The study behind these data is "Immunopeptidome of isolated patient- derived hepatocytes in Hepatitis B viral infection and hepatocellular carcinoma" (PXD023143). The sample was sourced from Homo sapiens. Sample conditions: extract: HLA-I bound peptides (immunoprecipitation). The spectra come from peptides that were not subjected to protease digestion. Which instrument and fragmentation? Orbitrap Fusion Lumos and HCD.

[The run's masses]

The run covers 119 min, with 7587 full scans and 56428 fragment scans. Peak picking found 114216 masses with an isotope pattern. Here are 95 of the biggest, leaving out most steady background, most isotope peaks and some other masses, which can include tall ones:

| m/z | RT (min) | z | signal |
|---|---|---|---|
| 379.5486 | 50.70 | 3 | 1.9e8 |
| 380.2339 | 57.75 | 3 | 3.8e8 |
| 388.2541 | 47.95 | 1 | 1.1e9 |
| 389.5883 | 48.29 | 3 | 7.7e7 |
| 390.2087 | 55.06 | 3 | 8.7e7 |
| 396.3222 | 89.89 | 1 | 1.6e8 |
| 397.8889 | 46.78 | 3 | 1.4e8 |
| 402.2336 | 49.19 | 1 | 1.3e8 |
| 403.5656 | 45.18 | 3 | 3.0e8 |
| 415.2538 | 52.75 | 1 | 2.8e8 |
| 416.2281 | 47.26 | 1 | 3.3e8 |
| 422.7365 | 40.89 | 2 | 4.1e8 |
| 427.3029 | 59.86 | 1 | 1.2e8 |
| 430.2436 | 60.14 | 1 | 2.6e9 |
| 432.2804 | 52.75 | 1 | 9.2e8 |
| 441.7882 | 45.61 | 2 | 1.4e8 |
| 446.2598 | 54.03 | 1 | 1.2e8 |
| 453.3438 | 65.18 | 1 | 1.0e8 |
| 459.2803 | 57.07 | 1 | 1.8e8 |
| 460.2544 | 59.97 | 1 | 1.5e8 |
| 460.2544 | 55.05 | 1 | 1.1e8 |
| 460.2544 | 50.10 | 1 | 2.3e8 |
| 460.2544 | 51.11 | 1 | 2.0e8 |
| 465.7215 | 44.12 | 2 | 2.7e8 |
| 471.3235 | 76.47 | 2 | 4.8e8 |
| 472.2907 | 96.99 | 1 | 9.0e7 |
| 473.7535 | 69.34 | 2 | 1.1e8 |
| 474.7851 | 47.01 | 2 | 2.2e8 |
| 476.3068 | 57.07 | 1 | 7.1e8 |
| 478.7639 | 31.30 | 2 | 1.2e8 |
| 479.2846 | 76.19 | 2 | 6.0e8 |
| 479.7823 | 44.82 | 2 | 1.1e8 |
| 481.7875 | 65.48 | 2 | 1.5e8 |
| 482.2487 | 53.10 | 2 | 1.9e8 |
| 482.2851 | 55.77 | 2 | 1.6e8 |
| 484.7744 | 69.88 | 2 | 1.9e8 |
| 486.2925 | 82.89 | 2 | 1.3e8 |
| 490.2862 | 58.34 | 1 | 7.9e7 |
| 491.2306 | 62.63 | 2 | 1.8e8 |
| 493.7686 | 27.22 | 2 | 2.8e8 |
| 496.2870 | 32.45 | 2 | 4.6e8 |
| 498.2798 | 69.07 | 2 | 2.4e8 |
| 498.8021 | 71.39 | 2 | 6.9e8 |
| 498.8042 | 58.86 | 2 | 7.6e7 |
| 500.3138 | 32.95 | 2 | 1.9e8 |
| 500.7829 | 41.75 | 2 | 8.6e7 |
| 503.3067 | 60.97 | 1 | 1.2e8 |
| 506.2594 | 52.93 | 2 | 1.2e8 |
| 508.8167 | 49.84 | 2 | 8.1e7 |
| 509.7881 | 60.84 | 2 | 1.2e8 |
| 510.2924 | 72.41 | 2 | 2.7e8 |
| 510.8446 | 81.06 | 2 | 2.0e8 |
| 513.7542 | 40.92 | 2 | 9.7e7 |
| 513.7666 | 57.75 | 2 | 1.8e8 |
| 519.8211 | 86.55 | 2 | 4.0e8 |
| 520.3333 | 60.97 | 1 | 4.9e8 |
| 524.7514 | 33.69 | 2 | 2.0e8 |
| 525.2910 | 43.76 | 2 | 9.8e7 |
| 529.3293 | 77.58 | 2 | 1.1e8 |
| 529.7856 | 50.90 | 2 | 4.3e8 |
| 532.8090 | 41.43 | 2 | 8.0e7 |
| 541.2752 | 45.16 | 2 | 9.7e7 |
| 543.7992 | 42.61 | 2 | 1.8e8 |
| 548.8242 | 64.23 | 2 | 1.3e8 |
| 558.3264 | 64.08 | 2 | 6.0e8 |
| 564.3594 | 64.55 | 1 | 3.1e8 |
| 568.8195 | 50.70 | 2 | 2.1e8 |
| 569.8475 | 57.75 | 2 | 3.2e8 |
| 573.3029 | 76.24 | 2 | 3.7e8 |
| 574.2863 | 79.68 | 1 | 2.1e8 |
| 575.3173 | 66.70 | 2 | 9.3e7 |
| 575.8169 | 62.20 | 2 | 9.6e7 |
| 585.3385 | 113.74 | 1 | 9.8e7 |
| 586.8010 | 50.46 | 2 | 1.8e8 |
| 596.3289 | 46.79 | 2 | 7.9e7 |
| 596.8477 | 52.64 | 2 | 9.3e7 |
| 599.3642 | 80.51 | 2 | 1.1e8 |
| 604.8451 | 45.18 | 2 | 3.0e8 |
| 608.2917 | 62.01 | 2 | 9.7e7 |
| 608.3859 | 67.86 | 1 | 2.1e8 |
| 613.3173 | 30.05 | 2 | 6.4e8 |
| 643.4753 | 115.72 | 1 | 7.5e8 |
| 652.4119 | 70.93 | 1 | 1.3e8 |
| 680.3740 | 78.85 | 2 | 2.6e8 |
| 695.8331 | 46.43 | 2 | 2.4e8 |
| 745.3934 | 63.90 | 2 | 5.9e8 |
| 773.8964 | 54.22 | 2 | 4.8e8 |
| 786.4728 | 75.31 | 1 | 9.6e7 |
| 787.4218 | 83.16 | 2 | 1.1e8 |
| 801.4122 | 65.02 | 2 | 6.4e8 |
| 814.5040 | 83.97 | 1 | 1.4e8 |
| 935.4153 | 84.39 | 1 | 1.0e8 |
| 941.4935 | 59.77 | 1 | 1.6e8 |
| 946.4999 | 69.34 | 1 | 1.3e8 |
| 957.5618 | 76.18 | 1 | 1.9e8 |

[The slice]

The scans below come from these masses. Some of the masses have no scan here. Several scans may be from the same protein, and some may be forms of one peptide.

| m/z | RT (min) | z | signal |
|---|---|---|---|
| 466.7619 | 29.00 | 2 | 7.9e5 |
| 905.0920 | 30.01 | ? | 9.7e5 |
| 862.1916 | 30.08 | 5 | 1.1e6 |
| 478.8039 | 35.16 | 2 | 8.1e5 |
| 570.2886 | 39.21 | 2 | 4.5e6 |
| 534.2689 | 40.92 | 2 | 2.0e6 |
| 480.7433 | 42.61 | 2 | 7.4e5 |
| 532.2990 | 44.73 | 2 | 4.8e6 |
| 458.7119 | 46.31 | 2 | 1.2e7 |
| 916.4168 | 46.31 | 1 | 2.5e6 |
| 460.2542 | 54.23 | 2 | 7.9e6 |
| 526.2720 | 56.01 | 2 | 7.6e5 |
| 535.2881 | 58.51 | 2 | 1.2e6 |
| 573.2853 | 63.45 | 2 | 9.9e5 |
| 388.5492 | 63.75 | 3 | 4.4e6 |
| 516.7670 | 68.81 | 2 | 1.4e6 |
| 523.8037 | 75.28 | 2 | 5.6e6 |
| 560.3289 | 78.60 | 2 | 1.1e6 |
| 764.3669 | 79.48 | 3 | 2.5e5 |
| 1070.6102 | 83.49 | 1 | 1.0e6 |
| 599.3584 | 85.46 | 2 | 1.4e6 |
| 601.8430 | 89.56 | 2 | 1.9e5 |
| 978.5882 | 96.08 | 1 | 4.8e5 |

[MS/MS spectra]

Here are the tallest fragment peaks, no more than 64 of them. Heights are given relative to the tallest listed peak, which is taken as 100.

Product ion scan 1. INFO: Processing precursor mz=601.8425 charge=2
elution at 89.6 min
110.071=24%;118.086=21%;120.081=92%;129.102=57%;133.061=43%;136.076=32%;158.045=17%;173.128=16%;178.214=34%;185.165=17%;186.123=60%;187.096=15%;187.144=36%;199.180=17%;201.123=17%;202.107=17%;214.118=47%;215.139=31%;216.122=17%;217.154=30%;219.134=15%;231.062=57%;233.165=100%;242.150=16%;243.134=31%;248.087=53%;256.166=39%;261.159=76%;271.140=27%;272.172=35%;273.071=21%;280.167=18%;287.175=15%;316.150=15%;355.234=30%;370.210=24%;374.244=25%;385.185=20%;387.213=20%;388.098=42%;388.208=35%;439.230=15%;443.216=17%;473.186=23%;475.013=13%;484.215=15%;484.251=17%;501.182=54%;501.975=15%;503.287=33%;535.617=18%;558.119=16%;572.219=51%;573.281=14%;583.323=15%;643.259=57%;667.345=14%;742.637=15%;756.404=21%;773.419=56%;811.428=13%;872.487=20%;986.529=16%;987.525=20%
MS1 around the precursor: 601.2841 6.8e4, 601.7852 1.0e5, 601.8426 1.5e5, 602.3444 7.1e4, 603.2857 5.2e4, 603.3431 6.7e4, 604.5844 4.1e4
Fragment matches: 118.086 = y1, 217.154 = y2, 261.159 = b2, 374.244 = b3, 503.287 = b4, 773.419 = b7, 872.487 = b8, 986.529 = b9, 811.428 = y8-H2O, 233.165 = a2, 271.140 = int VNG, 370.210 = int VNGV, 385.185 = int NGVN, 120.081 = Imm-F, 987.525 = b9 isotope
Possible sequences:
1) FLIEVNGVNVV: 0.99

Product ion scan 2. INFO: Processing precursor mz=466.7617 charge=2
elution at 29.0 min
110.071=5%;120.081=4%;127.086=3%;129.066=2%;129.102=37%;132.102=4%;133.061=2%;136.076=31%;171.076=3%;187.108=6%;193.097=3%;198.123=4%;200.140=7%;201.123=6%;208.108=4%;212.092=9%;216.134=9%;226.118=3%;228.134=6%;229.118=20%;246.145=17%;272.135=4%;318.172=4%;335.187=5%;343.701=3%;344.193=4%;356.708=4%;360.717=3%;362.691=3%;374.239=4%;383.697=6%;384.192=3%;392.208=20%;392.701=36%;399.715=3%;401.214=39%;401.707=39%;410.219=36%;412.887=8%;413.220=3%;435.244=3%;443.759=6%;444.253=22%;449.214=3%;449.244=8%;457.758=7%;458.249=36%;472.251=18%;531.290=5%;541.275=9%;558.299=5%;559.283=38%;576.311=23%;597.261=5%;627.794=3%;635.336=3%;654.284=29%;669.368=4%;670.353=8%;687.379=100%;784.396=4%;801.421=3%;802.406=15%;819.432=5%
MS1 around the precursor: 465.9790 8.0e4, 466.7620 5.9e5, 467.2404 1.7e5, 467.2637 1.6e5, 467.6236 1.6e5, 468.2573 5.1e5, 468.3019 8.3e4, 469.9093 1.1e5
Fragment matches: 132.102 = y1, 246.145 = y2, 374.239 = y3, 272.135 = b2, 472.251 = b4, 559.283 = b5, 687.379 = b6, 344.193 = b6^2, 801.421 = b7, 401.214 = b7^2, 228.134 = y2-H2O, 229.118 = y2-NH3, 541.275 = b5-H2O, 669.368 = b6-H2O, 670.353 = b6-NH3, 335.187 = b6-H2O^2, 784.396 = b7-NH3, 392.208 = b7-H2O^2, 392.701 = b7-NH3^2, 444.253 = a4, 531.290 = a5, 457.758 = prec-H2O^2, 458.249 = prec-NH3^2, 198.123 = int SK-H2O, 201.123 = int SI, 216.134 = int SK
Possible sequences:
1) RDSISKNL: 0.99

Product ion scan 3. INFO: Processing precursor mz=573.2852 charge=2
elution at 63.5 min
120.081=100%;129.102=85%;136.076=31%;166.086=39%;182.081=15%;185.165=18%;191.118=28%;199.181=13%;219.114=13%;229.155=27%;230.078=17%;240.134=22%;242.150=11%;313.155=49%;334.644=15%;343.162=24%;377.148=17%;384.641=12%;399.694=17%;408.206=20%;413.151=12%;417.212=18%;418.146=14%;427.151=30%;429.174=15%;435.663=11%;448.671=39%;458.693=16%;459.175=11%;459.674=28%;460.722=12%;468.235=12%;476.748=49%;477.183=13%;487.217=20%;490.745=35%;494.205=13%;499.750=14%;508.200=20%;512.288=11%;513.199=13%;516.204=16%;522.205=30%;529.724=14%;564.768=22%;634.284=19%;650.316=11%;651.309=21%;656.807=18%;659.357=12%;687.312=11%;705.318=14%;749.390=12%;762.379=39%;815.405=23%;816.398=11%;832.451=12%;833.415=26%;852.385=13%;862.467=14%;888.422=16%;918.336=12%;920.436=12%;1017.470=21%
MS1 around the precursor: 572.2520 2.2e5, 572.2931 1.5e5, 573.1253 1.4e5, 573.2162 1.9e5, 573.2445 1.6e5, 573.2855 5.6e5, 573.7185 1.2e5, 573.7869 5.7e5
Fragment matches: 166.086 = y1, 313.155 = y2, 512.288 = y4, 659.357 = y5, 888.422 = y7, 1017.470 = y8, 487.217 = b4, 634.284 = b5, 762.379 = b6, 833.415 = b7, 417.212 = b7^2, 490.745 = b8^2, 240.134 = b2-H2O, 815.405 = b7-H2O, 408.206 = b7-H2O^2, 564.768 = prec-NH3^2, 377.148 = int NDF, 120.081 = Imm-F
Possible sequences:
1) KENDFKAFF: 0.99

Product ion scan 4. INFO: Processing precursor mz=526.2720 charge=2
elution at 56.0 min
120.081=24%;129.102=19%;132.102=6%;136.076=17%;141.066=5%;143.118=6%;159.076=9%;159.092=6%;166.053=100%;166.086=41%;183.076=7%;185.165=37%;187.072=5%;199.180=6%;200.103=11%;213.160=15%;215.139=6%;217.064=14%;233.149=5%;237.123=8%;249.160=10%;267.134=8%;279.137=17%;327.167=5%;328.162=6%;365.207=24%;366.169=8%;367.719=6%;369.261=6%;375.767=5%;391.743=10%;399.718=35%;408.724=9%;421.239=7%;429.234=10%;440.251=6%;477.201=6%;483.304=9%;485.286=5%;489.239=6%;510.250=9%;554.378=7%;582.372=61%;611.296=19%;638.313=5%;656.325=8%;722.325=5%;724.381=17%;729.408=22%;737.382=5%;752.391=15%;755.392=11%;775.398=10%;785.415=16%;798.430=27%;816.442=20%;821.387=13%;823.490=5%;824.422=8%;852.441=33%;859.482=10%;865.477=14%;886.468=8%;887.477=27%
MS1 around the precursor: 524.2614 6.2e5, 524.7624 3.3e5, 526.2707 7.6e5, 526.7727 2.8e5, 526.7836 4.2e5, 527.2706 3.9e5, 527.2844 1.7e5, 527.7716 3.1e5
Fragment matches: 166.086 = y1, 510.250 = y4, 611.296 = y5, 724.381 = y6, 852.441 = y7, 200.103 = b2, 328.162 = b3, 183.076 = b2-NH3, 120.081 = Imm-F
Possible sequences:
1) AQQITGMRF: 0.99

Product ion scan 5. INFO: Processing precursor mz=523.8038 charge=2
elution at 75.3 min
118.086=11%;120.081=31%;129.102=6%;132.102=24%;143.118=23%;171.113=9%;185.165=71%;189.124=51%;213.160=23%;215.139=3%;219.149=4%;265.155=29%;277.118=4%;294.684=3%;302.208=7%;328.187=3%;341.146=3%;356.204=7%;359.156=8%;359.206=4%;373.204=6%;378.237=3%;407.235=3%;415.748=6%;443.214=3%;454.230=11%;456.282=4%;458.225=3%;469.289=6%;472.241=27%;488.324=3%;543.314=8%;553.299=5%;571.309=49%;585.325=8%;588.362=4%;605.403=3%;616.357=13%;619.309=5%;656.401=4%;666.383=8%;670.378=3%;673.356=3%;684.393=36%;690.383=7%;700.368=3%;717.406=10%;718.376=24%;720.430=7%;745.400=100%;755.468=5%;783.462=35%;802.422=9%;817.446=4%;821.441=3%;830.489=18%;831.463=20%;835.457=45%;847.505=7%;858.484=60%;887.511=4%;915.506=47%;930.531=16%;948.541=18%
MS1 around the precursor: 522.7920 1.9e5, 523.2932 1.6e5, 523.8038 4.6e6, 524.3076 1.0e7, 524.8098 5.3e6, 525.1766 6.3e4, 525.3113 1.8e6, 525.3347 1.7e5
Fragment matches: 132.102 = y1, 189.124 = y2, 302.208 = y3, 847.505 = y7, 356.204 = b3, 469.289 = b4, 616.357 = b5, 745.400 = b6, 373.204 = b6^2, 858.484 = b7, 915.506 = b8, 171.113 = y2-H2O, 588.362 = a5, 717.406 = a6, 830.489 = a7, 887.511 = a8, 120.081 = Imm-F
Possible sequences:
1) AQRIFELGL: 0.99
Likely interfering peptide: VLDDKLVFV, charge 2, m/z 524.31; its peaks: 118.086 = y1, 213.160 = b2, 265.155 = y2, 328.187 = b3, 443.214 = b4, 571.309 = b5, 605.403 = y5, 684.393 = b6, 720.430 = y6, 783.462 = b7, 835.457 = y7, 930.531 = b8, 948.541 = y8

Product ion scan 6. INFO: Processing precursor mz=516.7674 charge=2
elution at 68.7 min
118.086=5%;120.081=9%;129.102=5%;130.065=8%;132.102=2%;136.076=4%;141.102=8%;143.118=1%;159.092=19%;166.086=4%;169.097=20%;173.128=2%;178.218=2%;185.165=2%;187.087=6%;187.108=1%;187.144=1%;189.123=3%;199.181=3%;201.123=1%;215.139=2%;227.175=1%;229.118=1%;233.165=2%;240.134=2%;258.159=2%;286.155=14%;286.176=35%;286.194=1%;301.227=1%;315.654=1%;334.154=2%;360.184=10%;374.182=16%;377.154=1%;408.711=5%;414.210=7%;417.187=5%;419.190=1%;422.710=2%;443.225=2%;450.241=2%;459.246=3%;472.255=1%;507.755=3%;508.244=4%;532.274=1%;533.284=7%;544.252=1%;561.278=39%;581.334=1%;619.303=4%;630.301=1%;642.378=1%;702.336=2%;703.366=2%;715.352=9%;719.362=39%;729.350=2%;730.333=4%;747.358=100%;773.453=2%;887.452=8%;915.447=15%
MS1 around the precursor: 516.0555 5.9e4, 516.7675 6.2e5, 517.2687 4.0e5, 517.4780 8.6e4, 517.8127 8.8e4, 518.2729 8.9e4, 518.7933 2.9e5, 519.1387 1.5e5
Fragment matches: 118.086 = y1, 189.123 = y2, 286.176 = y3, 472.255 = y4, 286.155 = b2, 414.210 = b3, 561.278 = b4, 747.358 = b5, 374.182 = b5^2, 422.710 = b6^2, 915.447 = b7, 544.252 = b4-NH3, 729.350 = b5-H2O, 730.333 = b5-NH3, 258.159 = a2, 533.284 = a4, 719.362 = a5, 887.452 = a7, 141.102 = int PA-CO, 169.097 = int PA, 334.154 = int FW, 120.081 = Imm-F, 159.092 = Imm-W
Possible sequences:
1) REQFWPAV: 0.99

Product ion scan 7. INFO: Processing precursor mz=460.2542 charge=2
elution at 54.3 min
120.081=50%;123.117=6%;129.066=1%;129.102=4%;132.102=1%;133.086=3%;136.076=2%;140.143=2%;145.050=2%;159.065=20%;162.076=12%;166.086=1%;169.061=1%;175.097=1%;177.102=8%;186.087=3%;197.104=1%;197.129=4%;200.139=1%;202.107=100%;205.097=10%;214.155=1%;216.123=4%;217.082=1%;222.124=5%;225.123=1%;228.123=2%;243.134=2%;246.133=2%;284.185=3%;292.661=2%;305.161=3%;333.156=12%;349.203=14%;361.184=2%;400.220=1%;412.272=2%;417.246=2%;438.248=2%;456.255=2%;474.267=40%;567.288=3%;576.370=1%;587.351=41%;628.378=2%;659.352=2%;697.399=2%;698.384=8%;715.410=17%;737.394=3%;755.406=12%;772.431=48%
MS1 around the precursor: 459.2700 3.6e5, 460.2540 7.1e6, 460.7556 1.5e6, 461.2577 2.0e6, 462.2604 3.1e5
Fragment matches: 132.102 = y1, 417.246 = y3, 474.267 = y4, 587.351 = y5, 715.410 = y6, 772.431 = y7, 205.097 = b2, 333.156 = b3, 243.134 = y2-H2O, 400.220 = y3-NH3, 456.255 = y4-H2O, 697.399 = y6-H2O, 698.384 = y6-NH3, 349.203 = y6-H2O^2, 755.406 = y7-NH3, 177.102 = a2, 305.161 = a3, 186.087 = int GQ, 120.081 = Imm-F
Possible sequences:
1) FGQLGREL: 0.99

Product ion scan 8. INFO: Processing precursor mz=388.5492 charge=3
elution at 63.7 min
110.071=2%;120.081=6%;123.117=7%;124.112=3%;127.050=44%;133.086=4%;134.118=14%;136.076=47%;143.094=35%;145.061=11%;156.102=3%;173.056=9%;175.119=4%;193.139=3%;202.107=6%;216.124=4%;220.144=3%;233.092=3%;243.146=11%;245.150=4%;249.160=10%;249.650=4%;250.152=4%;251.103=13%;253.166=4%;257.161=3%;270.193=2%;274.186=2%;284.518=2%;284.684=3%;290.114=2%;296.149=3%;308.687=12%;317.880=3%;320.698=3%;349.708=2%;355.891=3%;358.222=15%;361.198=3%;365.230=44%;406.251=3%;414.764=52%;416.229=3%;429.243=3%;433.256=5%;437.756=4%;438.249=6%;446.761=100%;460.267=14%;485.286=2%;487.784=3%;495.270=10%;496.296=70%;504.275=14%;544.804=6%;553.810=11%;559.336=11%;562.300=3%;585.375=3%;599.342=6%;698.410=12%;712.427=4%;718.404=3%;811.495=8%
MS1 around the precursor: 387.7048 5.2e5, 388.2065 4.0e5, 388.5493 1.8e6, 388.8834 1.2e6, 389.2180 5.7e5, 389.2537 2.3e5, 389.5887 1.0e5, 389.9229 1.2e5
Fragment matches: 274.186 = y2, 460.267 = y3, 559.336 = y4, 358.222 = y5^2, 414.764 = y6^2, 496.296 = y7^2, 553.810 = y8^2, 173.056 = b2, 257.161 = y2-NH3, 698.410 = y5-NH3, 349.708 = y5-NH3^2, 811.495 = y6-NH3, 406.251 = y6-NH3^2, 487.784 = y7-NH3^2, 544.804 = y8-H2O^2, 145.061 = a2, 433.256 = int YLR, 136.076 = Imm-Y
Possible sequences:
1) GDYLRVWRV: 0.99

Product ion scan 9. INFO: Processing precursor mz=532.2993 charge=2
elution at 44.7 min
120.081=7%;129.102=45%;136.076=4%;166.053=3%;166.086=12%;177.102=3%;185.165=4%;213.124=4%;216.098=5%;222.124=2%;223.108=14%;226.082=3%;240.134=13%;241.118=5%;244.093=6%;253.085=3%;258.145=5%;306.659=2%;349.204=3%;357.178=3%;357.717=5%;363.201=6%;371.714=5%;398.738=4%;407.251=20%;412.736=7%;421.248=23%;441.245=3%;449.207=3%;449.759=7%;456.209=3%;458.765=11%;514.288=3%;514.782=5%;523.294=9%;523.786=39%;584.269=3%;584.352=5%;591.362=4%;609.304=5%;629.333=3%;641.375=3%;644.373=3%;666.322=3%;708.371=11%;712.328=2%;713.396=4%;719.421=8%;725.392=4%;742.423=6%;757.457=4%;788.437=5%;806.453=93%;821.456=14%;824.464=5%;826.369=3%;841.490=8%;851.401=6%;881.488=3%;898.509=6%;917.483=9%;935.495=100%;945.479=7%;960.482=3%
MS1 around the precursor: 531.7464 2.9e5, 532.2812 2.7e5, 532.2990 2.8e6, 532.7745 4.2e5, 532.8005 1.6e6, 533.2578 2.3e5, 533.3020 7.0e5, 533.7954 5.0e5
Fragment matches: 166.086 = y1, 223.108 = y2, 591.362 = y5, 719.421 = y6, 806.453 = y7, 935.495 = y8, 258.145 = b2, 629.333 = b5, 742.423 = b6, 371.714 = b6^2, 841.490 = b7, 421.248 = b7^2, 898.509 = b8, 449.759 = b8^2, 788.437 = y7-H2O, 917.483 = y8-H2O, 240.134 = b2-H2O, 241.118 = b2-NH3, 456.209 = b4-NH3, 306.659 = b5-NH3^2, 725.392 = b6-NH3, 363.201 = b6-NH3^2, 824.464 = b7-NH3, 412.736 = b7-NH3^2, 881.488 = b8-NH3, 441.245 = b8-NH3^2, 523.294 = prec-H2O^2, 523.786 = prec-NH3^2, 216.098 = int SQ, 120.081 = Imm-F
Possible sequences:
1) KESQRLVGF: 0.99

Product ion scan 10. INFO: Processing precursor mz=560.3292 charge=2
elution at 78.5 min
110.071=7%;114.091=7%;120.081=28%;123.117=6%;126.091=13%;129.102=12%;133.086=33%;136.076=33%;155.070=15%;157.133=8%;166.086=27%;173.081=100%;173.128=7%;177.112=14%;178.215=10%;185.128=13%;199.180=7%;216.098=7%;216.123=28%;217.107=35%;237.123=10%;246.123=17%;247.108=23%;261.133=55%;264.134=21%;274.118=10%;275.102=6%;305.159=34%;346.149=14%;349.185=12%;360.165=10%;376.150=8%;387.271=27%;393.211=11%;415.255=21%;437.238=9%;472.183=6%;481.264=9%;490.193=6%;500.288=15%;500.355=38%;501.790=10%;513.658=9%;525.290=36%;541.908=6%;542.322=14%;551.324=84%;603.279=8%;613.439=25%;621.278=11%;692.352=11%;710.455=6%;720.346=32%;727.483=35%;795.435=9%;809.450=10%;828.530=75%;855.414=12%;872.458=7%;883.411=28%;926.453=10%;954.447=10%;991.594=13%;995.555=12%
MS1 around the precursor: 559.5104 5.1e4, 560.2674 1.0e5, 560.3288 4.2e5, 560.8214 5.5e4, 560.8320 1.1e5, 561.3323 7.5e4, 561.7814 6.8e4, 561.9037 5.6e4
Fragment matches: 387.271 = y3, 500.355 = y4, 613.439 = y5, 727.483 = y6, 828.530 = y7, 991.594 = y8, 501.790 = b8^2, 710.455 = y6-NH3, 274.118 = b2-H2O, 275.102 = b2-NH3, 376.150 = b3-NH3, 490.193 = b4-NH3, 603.279 = b5-NH3, 872.458 = b7-NH3, 264.134 = a2, 551.324 = prec-H2O^2, 136.076 = Imm-Y
Possible sequences:
1) QYTNLLRLV: 0.99
Likely interfering peptide: RDWYVYAF, charge 2, m/z 560.27; its peaks: 166.086 = y1, 237.123 = y2, 621.278 = b4, 720.346 = b5, 883.411 = b6, 954.447 = b7

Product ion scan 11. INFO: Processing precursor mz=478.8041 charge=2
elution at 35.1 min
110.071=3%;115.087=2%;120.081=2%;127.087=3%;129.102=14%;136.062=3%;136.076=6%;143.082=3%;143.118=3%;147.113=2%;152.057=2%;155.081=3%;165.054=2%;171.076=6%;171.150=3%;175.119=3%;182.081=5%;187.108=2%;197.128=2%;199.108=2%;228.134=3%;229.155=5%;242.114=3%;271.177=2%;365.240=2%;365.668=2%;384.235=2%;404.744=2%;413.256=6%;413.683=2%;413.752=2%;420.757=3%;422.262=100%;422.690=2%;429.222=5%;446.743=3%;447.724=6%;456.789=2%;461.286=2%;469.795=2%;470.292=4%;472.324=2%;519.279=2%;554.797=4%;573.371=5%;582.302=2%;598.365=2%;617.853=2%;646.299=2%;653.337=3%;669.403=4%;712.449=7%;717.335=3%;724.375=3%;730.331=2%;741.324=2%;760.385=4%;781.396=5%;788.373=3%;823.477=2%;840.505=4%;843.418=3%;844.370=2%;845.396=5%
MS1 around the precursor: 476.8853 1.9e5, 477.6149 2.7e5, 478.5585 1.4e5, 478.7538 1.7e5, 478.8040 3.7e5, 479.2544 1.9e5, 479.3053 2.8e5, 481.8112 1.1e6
Fragment matches: 472.324 = y4, 573.371 = y5, 365.240 = y6^2, 228.134 = b2, 384.235 = b3, 598.365 = b5, 669.403 = b6, 413.256 = b7^2, 271.177 = y2-NH3, 712.449 = y6-NH3, 840.505 = y7-NH3, 420.757 = y7-NH3^2, 404.744 = b7-NH3^2, 469.795 = prec-H2O^2, 470.292 = prec-NH3^2
Possible sequences:
1) VQRTIARL: 0.99

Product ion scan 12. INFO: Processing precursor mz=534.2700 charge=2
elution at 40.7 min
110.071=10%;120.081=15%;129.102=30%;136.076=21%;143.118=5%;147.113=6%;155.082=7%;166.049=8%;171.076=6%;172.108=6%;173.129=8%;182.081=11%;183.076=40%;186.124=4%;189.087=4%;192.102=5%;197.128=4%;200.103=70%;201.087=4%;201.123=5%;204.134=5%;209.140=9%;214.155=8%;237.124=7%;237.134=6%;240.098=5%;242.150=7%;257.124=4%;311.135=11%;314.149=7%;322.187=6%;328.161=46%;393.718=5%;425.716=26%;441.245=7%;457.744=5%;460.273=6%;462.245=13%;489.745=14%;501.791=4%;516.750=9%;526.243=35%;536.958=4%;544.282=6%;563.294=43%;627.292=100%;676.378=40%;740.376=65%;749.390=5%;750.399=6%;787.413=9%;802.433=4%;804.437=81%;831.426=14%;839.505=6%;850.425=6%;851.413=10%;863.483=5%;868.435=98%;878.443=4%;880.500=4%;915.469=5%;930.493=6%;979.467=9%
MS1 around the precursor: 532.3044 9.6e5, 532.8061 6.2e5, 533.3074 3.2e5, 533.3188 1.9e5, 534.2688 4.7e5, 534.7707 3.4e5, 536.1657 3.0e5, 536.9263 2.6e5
Relative to scan 4, the neutral mass is about 16.00 Da heavier. The peaks in common include that scan's b2 and b3. Shifted by that mass: that scan's y4 to 526.243, y5 to 627.292, y6 to 740.376, y7 to 868.435.
Fragment matches: 322.187 = y2, 526.243 = y4, 627.292 = y5, 314.149 = y5^2, 740.376 = y6, 868.435 = y7, 200.103 = b2, 328.161 = b3, 441.245 = b4, 462.245 = y4-CH4SO, 563.294 = y5-CH4SO, 676.378 = y6-CH4SO, 804.437 = y7-CH4SO, 850.425 = y7-H2O, 851.413 = y7-NH3, 425.716 = y7-H2O^2, 979.467 = y8-NH3, 489.745 = y8-H2O^2, 183.076 = b2-NH3, 311.135 = b3-NH3, 172.108 = a2, 214.155 = int QI-CO, 242.150 = int QI, 257.124 = int QQ, 120.081 = Imm-F
Possible sequences:
1) AQQITGM(+15.99)RF: 0.99

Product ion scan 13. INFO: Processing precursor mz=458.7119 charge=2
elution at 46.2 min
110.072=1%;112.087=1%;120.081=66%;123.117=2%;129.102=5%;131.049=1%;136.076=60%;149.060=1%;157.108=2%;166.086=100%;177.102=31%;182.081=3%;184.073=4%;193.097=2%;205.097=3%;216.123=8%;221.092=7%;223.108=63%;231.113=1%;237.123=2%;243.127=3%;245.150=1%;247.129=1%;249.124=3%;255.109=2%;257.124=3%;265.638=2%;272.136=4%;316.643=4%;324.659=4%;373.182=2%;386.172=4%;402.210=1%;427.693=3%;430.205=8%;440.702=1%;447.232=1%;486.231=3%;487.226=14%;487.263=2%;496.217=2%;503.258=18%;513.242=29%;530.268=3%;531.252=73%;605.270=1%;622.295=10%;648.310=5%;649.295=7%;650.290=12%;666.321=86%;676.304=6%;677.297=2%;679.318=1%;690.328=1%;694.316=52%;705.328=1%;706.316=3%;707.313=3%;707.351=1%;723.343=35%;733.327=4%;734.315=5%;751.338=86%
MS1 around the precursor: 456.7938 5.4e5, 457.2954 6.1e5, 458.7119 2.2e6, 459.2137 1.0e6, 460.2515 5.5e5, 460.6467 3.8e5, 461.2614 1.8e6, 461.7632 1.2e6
Fragment matches: 166.086 = y1, 223.108 = y2, 386.172 = y3, 272.136 = b2, 373.182 = b3, 430.205 = b4, 531.252 = b5, 694.316 = b6, 751.338 = b7, 205.097 = y2-H2O, 255.109 = b2-NH3, 513.242 = b5-H2O, 257.124 = b5-H2O^2, 676.304 = b6-H2O, 733.327 = b7-H2O, 734.315 = b7-NH3, 402.210 = a4, 503.258 = a5, 666.321 = a6, 723.343 = a7, 193.097 = int YG-CO, 221.092 = int YG, 112.087 = Imm-R-NH3, 120.081 = Imm-F, 136.076 = Imm-Y
Possible sequences:
1) RDTGTYGF: 0.99

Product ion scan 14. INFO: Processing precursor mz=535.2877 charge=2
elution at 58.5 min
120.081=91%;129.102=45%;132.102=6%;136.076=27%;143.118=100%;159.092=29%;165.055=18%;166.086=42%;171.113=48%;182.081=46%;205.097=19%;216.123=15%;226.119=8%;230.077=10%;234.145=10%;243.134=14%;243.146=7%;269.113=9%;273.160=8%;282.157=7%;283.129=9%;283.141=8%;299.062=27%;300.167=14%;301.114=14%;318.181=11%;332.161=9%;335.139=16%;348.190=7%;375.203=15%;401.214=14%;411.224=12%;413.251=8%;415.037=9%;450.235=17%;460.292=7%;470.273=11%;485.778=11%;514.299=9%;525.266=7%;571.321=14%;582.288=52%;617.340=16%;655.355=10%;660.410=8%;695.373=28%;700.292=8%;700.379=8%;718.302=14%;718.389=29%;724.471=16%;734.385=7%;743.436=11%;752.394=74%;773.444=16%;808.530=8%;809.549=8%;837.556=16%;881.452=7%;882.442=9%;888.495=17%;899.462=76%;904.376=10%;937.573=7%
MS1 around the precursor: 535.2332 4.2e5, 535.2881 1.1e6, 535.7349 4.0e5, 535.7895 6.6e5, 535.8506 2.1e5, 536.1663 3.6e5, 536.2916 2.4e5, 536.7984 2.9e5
Fragment matches: 182.081 = y1, 283.129 = y2, 411.224 = y3, 525.266 = y4, 582.288 = y5, 695.373 = y6, 348.190 = y6^2, 752.394 = y7, 899.462 = y8, 450.235 = y8^2, 171.113 = b2, 318.181 = b3, 375.203 = b4, 888.495 = b9, 734.385 = y7-H2O, 881.452 = y8-H2O, 882.442 = y8-NH3, 300.167 = b3-H2O, 470.273 = b5-H2O, 143.118 = a2, 205.097 = int FG, 243.146 = int NK, 401.214 = int GNKT, 413.251 = int LGNK, 120.081 = Imm-F, 136.076 = Imm-Y
Possible sequences:
1) AVFGLGNKTY: 0.99

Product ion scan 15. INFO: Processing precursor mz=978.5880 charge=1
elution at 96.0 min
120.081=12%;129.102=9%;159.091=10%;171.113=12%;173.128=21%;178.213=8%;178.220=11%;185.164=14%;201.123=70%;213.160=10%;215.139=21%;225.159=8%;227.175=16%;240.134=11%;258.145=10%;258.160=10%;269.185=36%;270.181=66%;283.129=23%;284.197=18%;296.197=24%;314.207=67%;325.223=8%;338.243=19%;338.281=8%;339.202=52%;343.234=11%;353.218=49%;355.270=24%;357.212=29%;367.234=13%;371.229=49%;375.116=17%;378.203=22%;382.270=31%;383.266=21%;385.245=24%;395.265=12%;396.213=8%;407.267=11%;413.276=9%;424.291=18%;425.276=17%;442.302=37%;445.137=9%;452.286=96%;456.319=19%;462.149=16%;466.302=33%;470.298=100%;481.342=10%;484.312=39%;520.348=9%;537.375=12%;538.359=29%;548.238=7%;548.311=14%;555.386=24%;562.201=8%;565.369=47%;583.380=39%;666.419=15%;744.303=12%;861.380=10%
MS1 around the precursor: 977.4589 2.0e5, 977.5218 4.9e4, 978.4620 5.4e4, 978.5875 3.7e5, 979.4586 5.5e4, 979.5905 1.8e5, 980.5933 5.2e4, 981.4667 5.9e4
Fragment matches: 283.129 = y2, 396.213 = y3, 201.123 = b2, 314.207 = b3, 413.276 = b4, 470.298 = b5, 583.380 = b6, 378.203 = y3-H2O, 548.311 = y5-H2O, 395.265 = b4-H2O, 452.286 = b5-H2O, 565.369 = b6-H2O, 173.128 = a2, 442.302 = a5, 555.386 = a6, 270.181 = int IVG, 284.197 = int GLL, 383.266 = int LIVG, 385.245 = int GLLT
Possible sequences:
1) SLIVGLLTY: 0.98

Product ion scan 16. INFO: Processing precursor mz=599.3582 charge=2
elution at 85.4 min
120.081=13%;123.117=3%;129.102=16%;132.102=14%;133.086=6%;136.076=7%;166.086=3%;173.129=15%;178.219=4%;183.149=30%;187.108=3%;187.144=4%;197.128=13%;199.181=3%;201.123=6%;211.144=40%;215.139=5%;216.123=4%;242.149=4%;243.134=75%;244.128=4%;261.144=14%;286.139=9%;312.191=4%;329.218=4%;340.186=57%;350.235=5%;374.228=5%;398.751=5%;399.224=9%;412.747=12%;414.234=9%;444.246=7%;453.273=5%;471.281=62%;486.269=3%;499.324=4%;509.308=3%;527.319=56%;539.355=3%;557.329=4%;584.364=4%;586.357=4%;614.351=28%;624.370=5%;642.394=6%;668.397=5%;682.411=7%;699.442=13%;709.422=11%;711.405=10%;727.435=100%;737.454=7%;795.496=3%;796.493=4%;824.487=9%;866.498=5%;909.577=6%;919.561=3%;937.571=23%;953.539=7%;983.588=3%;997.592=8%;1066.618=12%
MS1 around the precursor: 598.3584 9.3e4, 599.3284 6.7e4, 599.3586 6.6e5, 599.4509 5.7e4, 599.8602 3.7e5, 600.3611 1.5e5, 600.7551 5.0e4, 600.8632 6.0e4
Fragment matches: 132.102 = y1, 261.144 = y2, 374.228 = y3, 471.281 = y4, 584.364 = y5, 997.592 = y9, 201.123 = b2, 329.218 = b3, 444.246 = b4, 614.351 = b6, 727.435 = b7, 824.487 = b8, 412.747 = b8^2, 937.571 = b9, 1066.618 = b10, 243.134 = y2-H2O, 453.273 = y4-H2O, 312.191 = b3-NH3, 709.422 = b7-H2O, 919.561 = b9-H2O, 173.129 = a2, 586.357 = a6, 699.442 = a7, 796.493 = a8, 909.577 = a9, 183.149 = int IP-CO, 211.144 = int IP, 244.128 = int KD, 286.139 = int DGL, 340.186 = int PLE, 399.224 = int DGLI, 414.234 = int LKDG
Possible sequences:
1) SLKDGLIPLEI: 0.99

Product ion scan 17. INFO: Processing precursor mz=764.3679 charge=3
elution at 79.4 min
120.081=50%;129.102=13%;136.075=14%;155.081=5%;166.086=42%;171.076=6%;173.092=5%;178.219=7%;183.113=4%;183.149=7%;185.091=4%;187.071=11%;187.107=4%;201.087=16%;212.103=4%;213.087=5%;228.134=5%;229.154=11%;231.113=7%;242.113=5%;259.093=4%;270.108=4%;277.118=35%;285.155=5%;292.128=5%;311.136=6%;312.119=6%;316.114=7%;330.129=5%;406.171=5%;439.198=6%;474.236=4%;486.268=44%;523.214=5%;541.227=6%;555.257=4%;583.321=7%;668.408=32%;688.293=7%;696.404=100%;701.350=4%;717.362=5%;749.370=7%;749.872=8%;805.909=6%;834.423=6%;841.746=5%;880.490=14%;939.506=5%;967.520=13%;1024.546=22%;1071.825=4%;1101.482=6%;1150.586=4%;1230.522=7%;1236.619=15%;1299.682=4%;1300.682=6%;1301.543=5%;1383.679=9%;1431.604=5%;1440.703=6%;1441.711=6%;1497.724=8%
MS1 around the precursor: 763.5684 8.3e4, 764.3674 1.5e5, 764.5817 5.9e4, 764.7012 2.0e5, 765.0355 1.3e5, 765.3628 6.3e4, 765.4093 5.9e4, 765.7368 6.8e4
Fragment matches: 166.086 = y1, 486.268 = b4, 583.321 = b5, 696.404 = b6, 880.490 = b8, 967.520 = b9, 1024.546 = b10, 1236.619 = b12, 1383.679 = b13, 1440.703 = b14, 1497.724 = b15, 749.370 = b15^2, 805.909 = b16^2, 834.423 = b17^2, 277.118 = y2-H2O, 668.408 = a6, 155.081 = int GP, 173.092 = int EA-CO, 185.091 = int PS, 187.071 = int GE, 201.087 = int EA, 213.087 = int PD, 228.134 = int GGL, 242.113 = int SGP, 259.093 = int EE, 270.108 = int GPD, 285.155 = int GGLG, 312.119 = int EEA-H2O, 316.114 = int GEE, 330.129 = int EEA, 541.227 = int PSSGPD, 120.081 = Imm-F, 749.872 = b15^2 isotope, 1441.711 = b14 isotope
Possible sequences:
1) RSLEPLPSSGPDFGGLGEEAEF: 0.99

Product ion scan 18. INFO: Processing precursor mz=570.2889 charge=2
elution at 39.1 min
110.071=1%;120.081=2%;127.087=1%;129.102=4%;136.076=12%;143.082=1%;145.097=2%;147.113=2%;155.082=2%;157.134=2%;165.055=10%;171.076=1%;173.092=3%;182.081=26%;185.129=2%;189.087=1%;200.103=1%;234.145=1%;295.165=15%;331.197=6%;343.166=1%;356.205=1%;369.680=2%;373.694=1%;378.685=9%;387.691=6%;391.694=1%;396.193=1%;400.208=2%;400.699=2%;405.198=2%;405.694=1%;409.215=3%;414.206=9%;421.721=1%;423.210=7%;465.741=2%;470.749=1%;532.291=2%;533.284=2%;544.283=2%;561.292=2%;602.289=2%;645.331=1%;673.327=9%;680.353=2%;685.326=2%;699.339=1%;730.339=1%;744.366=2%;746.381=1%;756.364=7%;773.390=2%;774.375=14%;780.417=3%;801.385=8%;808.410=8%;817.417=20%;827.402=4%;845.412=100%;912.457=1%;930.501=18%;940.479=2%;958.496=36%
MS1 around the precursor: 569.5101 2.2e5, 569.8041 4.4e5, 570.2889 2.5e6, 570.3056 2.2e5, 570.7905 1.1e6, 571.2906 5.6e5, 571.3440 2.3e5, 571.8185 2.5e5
Fragment matches: 182.081 = y1, 295.165 = y2, 940.479 = y8, 200.103 = b2, 356.205 = b3, 544.283 = b5, 673.327 = b6, 774.375 = b7, 387.691 = b7^2, 845.412 = b8, 423.210 = b8^2, 958.496 = b9, 756.364 = b7-H2O, 378.685 = b7-H2O^2, 827.402 = b8-H2O, 414.206 = b8-H2O^2, 645.331 = a6, 746.381 = a7, 817.417 = a8, 930.501 = a9, 145.097 = int TA-CO, 155.082 = int TA-H2O, 157.134 = int AL-CO, 171.076 = int ST-H2O, 173.092 = int TA, 185.129 = int AL, 189.087 = int ST, 136.076 = Imm-Y
Possible sequences:
1) AQRSTETALY: 0.99

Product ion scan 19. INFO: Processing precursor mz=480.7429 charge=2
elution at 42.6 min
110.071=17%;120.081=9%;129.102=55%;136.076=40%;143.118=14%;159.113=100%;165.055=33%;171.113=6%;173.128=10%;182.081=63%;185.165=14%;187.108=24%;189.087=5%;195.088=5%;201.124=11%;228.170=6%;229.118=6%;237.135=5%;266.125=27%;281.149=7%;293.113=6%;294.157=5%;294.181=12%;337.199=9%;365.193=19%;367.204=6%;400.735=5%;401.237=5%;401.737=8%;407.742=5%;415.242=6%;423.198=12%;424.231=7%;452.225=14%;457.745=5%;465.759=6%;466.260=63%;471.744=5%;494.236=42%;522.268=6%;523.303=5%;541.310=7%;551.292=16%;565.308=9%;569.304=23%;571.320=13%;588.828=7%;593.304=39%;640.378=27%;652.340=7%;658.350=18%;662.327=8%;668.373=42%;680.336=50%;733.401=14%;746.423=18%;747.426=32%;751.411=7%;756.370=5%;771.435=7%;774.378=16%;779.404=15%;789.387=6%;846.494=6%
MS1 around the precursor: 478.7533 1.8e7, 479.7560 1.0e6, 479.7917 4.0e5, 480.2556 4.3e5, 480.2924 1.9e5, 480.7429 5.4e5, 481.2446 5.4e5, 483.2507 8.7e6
Fragment matches: 182.081 = y1, 281.149 = y2, 774.378 = y7, 187.108 = b2, 452.225 = b5, 551.292 = b6, 680.336 = b7, 779.404 = b8, 756.370 = y7-H2O, 662.327 = b7-H2O, 159.113 = a2, 424.231 = a5, 652.340 = a7, 751.411 = a8, 266.125 = int AGH, 294.157 = int GHV, 365.193 = int VAGH, 423.198 = int GHVE, 110.071 = Imm-H, 136.076 = Imm-Y
Possible sequences:
1) SVAGHVEVY: 0.99

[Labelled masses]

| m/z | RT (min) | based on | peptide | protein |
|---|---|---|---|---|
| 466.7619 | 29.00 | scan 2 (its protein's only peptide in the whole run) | RDSISKNL | ARHGAP5 (rests on one peptide) |
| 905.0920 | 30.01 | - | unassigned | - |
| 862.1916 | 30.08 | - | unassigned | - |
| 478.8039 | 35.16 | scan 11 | VQRTIARL | RPL7L1 |
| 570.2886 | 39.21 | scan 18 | AQRSTETALY | FKBP8 |
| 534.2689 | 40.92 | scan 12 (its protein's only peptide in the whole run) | AQQITGM(+15.99)RF | RAB12 (rests on one peptide) |
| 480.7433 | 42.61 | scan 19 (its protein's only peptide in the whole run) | SVAGHVEVY | TRIM56 (rests on one peptide) |
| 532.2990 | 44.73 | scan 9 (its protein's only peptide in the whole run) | KESQRLVGF | CLCN3 (rests on one peptide) |
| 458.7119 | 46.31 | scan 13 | RDTGTYGF | CPB2 (or a close relative) |
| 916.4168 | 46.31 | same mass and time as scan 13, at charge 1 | RDTGTYGF | CPB2 (or a close relative) |
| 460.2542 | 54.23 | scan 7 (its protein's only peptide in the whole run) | FGQLGREL | F8A1 (rests on one peptide) |
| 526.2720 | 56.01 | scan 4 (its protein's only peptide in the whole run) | AQQITGMRF | RAB12 (rests on one peptide) |
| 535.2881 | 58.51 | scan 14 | AVFGLGNKTY | POR |
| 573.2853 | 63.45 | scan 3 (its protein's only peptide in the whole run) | KENDFKAFF | PFKFB3 (rests on one peptide) |
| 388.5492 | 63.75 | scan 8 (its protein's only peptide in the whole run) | GDYLRVWRV | DCAF7 (rests on one peptide) |
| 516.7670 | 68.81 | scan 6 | REQFWPAV | POR |
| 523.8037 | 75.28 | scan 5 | AQRIFELGL | POR |
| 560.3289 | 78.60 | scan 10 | QYTNLLRLV | CPB2 |
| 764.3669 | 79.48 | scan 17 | RSLEPLPSSGPDFGGLGEEAEF | SAMM50 |
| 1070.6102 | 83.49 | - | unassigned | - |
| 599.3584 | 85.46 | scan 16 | SLKDGLIPLEI | SELENBP1 |
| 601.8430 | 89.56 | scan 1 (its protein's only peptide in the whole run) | FLIEVNGVNVV | SHANK3 (rests on one peptide) |
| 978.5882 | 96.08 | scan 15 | SLIVGLLTY | POR |

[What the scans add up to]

- Scans 5, 6, 14 and 15: 4 peptides of NADPH--cytochrome P450 reductase (POR, P16435). These scans cover residues 32-40, 169-178, 197-205 and 220-227 of its 677 residues.
- Scans 10 and 13: 2 peptides of Carboxypeptidase B2 (CPB2, Q96IY4). These scans cover residues 207-215 and 387-394 of its 423 residues. 1 of the peptides could also come from a close relative.